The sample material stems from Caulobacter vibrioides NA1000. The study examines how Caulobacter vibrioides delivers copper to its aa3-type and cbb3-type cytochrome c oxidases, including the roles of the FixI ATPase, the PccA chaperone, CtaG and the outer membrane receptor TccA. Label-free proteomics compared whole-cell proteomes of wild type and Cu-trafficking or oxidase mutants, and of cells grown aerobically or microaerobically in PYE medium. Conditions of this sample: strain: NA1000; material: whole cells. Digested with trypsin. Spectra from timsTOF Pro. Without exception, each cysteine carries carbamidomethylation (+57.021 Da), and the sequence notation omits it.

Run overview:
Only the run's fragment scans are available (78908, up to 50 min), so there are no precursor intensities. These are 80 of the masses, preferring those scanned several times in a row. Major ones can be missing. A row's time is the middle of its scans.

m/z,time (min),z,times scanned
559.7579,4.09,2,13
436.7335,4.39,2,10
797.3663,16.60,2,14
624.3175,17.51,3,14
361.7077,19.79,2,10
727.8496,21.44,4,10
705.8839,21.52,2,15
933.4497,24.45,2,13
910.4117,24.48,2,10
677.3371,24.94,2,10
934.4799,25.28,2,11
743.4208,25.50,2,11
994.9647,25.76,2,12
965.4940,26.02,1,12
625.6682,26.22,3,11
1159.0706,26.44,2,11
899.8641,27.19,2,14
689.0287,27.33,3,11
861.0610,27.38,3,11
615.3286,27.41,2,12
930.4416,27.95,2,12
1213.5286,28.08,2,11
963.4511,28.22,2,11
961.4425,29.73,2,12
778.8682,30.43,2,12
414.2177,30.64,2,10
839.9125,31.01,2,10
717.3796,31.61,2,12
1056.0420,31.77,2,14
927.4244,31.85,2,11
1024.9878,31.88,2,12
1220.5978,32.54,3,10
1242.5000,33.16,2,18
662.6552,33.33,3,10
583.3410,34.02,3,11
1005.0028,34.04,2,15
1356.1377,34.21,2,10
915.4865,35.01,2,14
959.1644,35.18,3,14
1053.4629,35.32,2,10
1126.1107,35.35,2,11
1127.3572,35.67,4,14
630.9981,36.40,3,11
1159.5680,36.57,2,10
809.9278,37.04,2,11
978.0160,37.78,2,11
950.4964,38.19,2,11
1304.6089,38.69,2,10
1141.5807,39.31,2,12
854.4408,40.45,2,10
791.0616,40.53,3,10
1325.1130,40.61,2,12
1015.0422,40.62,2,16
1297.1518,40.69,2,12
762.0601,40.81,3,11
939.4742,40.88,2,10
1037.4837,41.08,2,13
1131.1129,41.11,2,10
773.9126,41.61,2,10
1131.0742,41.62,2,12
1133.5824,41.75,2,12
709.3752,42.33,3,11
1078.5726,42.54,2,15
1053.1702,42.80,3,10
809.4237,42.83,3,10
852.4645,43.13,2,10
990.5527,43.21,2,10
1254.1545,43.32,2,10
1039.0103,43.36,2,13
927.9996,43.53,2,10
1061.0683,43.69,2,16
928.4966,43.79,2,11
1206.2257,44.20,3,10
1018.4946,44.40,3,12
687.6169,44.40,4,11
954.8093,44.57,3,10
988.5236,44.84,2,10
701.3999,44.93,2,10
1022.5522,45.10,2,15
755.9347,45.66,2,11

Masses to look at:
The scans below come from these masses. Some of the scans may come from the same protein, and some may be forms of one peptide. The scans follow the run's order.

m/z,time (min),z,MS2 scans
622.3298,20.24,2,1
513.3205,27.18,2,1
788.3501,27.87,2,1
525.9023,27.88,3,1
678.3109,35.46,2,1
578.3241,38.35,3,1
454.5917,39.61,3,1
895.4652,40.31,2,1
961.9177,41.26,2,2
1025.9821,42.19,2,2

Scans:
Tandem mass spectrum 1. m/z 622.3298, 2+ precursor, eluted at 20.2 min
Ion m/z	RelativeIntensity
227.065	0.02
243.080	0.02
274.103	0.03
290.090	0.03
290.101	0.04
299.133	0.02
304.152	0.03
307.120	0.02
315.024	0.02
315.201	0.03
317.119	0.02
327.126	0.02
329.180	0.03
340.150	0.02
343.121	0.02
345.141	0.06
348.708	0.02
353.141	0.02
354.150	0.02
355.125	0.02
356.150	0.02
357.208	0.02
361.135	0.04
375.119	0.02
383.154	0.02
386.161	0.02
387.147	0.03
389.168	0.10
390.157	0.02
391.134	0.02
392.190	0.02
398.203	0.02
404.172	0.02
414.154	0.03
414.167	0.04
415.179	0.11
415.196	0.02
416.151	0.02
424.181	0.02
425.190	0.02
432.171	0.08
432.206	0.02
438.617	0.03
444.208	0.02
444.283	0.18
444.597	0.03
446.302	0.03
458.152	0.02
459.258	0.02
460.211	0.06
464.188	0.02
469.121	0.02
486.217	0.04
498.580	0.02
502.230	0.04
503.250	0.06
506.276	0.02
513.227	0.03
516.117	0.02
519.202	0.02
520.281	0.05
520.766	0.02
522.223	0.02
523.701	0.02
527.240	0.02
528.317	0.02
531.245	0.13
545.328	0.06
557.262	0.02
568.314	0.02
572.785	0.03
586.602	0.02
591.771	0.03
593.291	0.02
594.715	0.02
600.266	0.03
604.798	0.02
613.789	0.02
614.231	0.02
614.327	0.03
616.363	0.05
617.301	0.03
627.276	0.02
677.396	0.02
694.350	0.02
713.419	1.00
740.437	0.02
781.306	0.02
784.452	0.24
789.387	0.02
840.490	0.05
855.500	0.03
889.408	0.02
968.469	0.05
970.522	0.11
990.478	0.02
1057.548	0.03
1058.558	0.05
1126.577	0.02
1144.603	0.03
Top candidate: VSSDAAPATPVTK [0.99]
Peak assignments:
274.103  internal SDA
290.101  internal SSD
345.141  internal SDAA
357.208  y7 2+
361.135  internal SSDA
389.168  b4
432.206  a5
444.283  y4
460.211  b5
503.250  a6
513.227  b6-H2O
520.281  y11-H2O 2+
520.766  y11-NH3 2+
531.245  b6
545.328  y5
572.785  y12 2+
616.363  y6
713.419  y7
784.452  y8
855.500  y9
970.522  y10
1057.548  y11
1126.577  y12-H2O
1144.603  y12

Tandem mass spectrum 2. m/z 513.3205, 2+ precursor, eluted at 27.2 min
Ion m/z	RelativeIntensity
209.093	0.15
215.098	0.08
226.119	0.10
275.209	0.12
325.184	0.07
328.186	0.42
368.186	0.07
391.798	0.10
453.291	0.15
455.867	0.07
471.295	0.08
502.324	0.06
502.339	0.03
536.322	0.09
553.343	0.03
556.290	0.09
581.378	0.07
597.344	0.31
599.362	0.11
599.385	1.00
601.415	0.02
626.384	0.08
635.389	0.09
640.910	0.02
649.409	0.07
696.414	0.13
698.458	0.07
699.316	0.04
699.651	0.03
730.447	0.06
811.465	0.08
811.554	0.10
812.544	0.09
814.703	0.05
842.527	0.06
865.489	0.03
Top candidate: DVLVPLNKK [0.99]
Peak assignments:
275.209  y2
328.186  b3
502.339  y4
599.385  y5
698.458  y6
811.554  y7

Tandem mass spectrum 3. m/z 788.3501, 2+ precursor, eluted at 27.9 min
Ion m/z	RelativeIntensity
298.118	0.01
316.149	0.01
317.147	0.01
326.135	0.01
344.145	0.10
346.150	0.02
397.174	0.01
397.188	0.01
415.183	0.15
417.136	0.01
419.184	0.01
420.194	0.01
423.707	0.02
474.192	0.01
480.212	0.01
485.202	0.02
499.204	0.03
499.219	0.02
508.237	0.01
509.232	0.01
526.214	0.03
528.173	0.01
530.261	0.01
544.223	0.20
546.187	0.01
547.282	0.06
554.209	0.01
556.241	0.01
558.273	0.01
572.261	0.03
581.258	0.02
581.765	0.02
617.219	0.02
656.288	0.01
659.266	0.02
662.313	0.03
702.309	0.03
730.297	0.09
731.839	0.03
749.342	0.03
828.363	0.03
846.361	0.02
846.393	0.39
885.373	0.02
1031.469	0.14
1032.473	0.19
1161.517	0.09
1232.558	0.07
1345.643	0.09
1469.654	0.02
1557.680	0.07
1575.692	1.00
Top candidate: DDLAEWPSDKEDR [0.99]
Peak assignments:
316.149  a3
326.135  b3-H2O
344.145  b3
397.174  b4-H2O
415.183  b4
419.184  y3
423.707  y7 2+
508.237  y8-NH3 2+
526.214  b5-H2O
530.261  y4-NH3
544.223  b5
547.282  y4
572.261  y9-H2O 2+
581.258  y9 2+
581.765  y9 2+ 13C
662.313  y5
702.309  a6
730.297  b6
749.342  y6
846.393  y7
1032.473  y8
1161.517  y9
1232.558  y10
1345.643  y11
1575.692  precursor

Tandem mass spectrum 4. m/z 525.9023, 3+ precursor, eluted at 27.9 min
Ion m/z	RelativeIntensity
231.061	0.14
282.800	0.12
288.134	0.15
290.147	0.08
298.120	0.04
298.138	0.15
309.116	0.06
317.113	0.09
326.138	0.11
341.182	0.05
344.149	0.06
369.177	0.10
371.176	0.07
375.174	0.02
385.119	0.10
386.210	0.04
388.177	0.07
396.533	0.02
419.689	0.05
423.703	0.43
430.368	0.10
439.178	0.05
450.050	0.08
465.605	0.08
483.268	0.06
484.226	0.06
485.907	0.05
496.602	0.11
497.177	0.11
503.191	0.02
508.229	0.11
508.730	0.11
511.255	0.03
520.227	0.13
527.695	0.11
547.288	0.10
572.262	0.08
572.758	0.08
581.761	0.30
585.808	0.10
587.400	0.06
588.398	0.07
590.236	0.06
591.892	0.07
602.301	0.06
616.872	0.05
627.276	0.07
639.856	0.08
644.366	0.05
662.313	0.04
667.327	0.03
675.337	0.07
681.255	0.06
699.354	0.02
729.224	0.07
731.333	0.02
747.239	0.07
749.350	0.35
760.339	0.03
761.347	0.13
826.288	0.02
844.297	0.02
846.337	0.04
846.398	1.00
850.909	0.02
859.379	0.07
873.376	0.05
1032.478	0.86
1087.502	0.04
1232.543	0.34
The same neutral mass as scan 3, in a different charge state and at about the same time. Recurring here: that scan's b3, y4, y5, y6, y7, y7 2+, y8 and y10.
Top candidate: DDLAEWPSDKEDR [0.99]
Peak assignments:
231.061  b2
290.147  y2
326.138  b3-H2O
344.149  b3
371.176  internal WPS
375.174  y6 2+
423.703  y7 2+
508.229  y8-NH3 2+
508.730  y8-NH3 2+ 13C
520.227  precursor-NH3 3+
547.288  y4
572.262  y9-H2O 2+
572.758  y9-NH3 2+
662.313  y5
731.333  y6-H2O
749.350  y6
846.398  y7
1032.478  y8
1232.543  y10

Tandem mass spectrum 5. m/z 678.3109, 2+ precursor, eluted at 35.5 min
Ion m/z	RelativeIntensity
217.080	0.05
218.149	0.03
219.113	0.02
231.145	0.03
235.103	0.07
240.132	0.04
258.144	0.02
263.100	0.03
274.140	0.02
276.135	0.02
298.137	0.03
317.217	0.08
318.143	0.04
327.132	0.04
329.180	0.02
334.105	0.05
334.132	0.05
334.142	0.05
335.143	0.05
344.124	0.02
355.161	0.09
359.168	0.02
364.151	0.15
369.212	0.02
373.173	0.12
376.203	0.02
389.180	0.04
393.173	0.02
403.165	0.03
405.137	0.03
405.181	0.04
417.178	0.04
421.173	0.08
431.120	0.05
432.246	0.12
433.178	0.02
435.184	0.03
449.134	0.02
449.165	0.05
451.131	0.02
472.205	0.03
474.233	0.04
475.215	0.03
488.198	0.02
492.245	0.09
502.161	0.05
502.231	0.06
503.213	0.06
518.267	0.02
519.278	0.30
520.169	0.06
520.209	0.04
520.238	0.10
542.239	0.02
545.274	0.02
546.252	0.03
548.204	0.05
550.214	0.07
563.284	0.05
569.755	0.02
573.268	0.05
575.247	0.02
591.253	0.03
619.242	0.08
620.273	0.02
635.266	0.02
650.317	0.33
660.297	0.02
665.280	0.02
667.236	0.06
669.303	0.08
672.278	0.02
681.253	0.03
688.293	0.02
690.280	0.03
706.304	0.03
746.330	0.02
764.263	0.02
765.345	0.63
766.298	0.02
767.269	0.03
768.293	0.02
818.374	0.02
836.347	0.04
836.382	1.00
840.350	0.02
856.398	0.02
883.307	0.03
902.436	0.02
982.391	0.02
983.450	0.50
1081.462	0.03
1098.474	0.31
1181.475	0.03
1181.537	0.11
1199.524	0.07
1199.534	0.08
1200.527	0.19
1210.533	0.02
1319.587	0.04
Top candidate: GVTDFADMSDVAK [0.99]
Peak assignments:
217.080  internal TD
218.149  y2
219.113  internal FA
240.132  b3-H2O
258.144  b3
263.100  internal DF
317.217  y3
334.105  internal DMS
334.142  internal DFA
355.161  b4-H2O
364.151  internal TDF
373.173  b4
432.246  y4
433.178  internal MSDV
435.184  internal TDFA
449.134  internal DMSD
449.165  internal DFAD
492.245  a5
502.231  b5-H2O
519.278  y5
520.238  b5
573.268  b6-H2O
650.317  y6
669.303  precursor-H2O 2+
688.293  b7-H2O
706.304  b7
765.345  y7
818.374  y8-H2O
836.382  y8
983.450  y9
1098.474  y10
1199.524  y11

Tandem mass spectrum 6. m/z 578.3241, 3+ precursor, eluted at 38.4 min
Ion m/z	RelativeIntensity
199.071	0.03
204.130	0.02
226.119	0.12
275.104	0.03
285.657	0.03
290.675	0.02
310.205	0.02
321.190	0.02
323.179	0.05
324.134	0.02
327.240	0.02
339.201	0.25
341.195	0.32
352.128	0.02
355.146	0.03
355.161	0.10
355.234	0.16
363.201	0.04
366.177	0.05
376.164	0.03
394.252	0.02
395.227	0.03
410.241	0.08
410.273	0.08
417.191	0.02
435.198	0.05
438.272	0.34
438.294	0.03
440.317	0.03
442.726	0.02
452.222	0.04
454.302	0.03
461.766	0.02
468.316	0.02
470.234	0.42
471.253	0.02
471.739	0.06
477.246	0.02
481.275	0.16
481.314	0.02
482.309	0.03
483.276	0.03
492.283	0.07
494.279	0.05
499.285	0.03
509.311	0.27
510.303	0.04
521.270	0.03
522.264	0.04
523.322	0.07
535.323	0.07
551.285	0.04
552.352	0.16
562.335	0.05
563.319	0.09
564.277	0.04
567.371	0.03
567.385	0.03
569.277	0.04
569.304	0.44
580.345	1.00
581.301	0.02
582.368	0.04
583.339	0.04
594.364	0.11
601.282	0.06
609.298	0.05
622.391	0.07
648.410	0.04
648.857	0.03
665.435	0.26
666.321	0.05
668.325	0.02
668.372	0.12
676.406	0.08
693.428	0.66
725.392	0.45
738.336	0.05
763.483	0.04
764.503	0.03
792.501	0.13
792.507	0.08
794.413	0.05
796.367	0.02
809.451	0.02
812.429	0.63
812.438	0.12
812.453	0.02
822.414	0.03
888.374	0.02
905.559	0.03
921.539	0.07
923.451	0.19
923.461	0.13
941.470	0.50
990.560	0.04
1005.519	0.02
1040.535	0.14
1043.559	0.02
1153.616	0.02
Top candidate: PQLVAALVESGVVEHGK [0.99]
Peak assignments:
204.130  y2
226.119  b2
321.190  b3-H2O
323.179  y3-H2O
339.201  b3
341.195  y3
355.234  internal LVAA
363.201  y7 2+
366.177  internal VEH
410.273  a4
438.272  b4
452.222  y4-H2O
470.234  y4
481.314  a5
492.283  b5-NH3
509.311  b5
551.285  y5-H2O
552.352  a6
562.335  b6-H2O
563.319  b6-NH3
569.304  y5
580.345  b6
665.435  a7
668.372  y6
676.406  b7-NH3
693.428  b7
725.392  y7
764.503  a8
792.501  b8
794.413  y8-H2O
809.451  y16-H2O 2+
812.429  y8
921.539  b9
923.461  y9-H2O
941.470  y9
990.560  b10-H2O
1040.535  y10
1153.616  y11

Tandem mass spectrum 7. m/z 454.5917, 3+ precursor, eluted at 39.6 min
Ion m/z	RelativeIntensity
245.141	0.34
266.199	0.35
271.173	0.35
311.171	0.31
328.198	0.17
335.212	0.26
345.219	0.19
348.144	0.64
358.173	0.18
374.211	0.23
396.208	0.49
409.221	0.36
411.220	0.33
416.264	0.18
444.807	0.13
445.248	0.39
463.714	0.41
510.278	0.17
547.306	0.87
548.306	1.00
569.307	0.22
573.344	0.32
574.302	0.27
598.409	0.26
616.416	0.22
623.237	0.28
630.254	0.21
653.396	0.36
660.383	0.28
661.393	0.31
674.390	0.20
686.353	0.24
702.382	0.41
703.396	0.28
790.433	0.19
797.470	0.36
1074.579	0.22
Top candidate: KYPIAELMAGIR [0.99]
Peak assignments:
271.173  y2-NH3
328.198  y3-NH3
345.219  y3
374.211  internal YPI
416.264  y4
445.248  internal YPIA
547.306  y5
573.344  b5
660.383  y6
674.390  a6
702.382  b6
797.470  b7-H2O
1074.579  b10

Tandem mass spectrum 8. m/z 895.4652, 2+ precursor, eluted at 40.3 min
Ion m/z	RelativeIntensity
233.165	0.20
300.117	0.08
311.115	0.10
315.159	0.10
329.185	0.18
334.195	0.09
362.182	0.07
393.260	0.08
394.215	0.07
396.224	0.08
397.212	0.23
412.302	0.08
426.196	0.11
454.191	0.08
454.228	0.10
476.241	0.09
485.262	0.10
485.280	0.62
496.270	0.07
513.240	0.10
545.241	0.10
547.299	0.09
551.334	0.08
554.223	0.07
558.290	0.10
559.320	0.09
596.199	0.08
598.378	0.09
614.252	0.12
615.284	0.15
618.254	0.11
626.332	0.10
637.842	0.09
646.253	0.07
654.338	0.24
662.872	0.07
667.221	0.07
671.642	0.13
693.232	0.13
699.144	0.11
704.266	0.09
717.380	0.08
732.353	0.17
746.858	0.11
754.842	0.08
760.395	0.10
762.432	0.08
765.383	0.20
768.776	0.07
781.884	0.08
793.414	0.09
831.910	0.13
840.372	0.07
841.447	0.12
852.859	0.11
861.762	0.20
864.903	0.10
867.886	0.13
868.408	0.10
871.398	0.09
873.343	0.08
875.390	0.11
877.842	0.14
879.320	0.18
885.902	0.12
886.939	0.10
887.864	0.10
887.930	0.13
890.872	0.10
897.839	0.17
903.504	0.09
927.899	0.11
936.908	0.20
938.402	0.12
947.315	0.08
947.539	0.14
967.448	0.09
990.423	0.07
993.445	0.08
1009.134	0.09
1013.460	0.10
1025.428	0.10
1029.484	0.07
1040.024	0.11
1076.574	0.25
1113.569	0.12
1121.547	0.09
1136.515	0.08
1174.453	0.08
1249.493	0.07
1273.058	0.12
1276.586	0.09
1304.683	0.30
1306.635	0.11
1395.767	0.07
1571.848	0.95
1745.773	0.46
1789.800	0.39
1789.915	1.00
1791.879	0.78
Top candidate: M[+15.9949]APGIEVESVYIPGVGR [0.99]
Peak assignments:
485.280  y5
598.378  y6
615.284  b6
886.939  precursor-NH3 2+
947.539  y9
1029.484  b10
1076.574  y10
1304.683  y12
1571.848  y15
1789.915  precursor

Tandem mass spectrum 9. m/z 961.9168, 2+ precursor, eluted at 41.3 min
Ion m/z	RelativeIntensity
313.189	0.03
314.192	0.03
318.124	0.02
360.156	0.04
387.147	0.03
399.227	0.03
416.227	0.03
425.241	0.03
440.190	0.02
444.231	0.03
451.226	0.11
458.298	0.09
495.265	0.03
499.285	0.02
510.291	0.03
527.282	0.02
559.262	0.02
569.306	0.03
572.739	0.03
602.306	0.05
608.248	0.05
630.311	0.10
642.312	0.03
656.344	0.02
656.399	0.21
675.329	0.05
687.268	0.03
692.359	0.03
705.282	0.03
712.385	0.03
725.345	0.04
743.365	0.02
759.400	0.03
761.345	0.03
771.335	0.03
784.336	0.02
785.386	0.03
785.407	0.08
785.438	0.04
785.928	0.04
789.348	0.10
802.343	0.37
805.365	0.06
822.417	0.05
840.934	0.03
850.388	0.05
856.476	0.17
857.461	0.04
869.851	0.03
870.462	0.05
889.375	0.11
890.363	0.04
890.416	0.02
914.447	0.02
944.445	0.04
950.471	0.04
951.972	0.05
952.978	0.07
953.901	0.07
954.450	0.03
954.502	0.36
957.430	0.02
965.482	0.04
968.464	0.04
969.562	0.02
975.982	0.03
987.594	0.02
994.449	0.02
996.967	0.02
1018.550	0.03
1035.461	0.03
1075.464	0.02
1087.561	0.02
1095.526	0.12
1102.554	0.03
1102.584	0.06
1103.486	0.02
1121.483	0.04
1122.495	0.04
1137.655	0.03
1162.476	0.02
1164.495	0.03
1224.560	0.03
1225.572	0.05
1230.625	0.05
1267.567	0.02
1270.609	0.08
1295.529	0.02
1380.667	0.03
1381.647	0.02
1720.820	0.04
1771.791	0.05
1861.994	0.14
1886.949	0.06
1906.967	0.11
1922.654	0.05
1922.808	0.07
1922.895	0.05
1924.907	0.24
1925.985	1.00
Top candidate: LAQMWMSWSPPGDCEK [0.90]
Peak assignments:
313.189  b3
444.231  b4
572.739  y10-H2O 2+
630.311  b5
687.268  y6-H2O
705.282  y6
761.345  b6
784.336  y7-H2O
802.343  y7
869.851  y14 2+
889.375  y8
1075.464  y9
1103.486  b9-H2O
1121.483  b9
1122.495  b9 13C
1162.476  y10

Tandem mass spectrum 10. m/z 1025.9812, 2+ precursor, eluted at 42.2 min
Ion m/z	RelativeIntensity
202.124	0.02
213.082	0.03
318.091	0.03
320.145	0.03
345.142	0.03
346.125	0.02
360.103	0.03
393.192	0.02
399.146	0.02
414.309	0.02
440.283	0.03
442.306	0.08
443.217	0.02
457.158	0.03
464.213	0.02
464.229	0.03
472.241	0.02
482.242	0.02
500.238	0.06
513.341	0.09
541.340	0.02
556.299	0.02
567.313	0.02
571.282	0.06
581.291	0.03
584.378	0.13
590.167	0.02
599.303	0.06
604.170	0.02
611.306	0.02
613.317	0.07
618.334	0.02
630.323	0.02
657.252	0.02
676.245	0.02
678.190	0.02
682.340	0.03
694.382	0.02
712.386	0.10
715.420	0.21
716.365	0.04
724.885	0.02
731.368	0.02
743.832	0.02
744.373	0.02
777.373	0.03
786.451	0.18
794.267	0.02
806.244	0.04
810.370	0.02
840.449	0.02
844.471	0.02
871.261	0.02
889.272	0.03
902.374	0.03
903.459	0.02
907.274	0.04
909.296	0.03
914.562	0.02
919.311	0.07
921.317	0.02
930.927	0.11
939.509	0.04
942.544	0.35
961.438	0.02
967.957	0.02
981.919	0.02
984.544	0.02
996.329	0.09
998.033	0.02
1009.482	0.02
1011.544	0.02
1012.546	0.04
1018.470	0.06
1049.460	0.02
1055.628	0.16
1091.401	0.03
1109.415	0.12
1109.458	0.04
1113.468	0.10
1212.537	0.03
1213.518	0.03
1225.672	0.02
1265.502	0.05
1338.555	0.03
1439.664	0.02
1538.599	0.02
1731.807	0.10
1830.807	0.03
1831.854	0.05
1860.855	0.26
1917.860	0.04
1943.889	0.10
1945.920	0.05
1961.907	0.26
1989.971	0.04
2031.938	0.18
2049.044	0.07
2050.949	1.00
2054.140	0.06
Top candidate: KLSLAAMAGVLSDDDEDETA [0.99]
Peak assignments:
318.091  internal SDD
320.145  y3
346.125  internal DET
360.103  internal DDE
414.309  a4
442.306  b4
513.341  b5
584.378  b6
715.420  b7
744.373  b15 2+
786.451  b8
794.267  y7
909.296  y8
930.927  b18 2+
942.544  b10
996.329  y9
1055.628  b11
1091.401  y10-H2O
1109.415  y10
1265.502  y12
1538.599  y15
1731.807  b17
1860.855  b18
1943.889  b19-H2O
1961.907  b19
2050.949  precursor
Likely interfering peptide: GVIDDIVQVSNDDAFAM[+15.9949]AR, charge 2, m/z 1026.49; its peaks: y3 393.192, y4 464.229, b5 500.238, b6 613.317, b7 712.386, b8 840.449, b9 939.509, y10 1113.468, y11 1212.537, y13 1439.664

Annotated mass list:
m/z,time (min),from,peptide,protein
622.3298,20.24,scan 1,VSSDAAPATPVTK,rlmN
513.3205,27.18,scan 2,DVLVPLNKK,rlmN
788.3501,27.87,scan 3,DDLAEWPSDKEDR,rlmN
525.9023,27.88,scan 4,DDLAEWPSDKEDR,rlmN
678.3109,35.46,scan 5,GVTDFADMSDVAK,rlmN
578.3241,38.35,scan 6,PQLVAALVESGVVEHGK,rlmN
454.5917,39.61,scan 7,KYPIAELMAGIR,rlmN
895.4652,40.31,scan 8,M[+15.9949]APGIEVESVYIPGVGR,rlmN
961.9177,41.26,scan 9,LAQMWMSWSPPGDCEK,Uncharacterized protein (A0A0H3C9A3)
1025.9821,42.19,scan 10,KLSLAAMAGVLSDDDEDETA,rlmN

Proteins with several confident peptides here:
- Scans 1, 2, 3, 4, 5, 6, 7, 8 and 10: 8 peptides of Dual-specificity RNA methyltransferase RlmN (rlmN, B8GXM4). These scans cover residues 10-22, 33-49, 65-77, 111-127, 171-183, 258-277 and 385-404 of its 404 residues.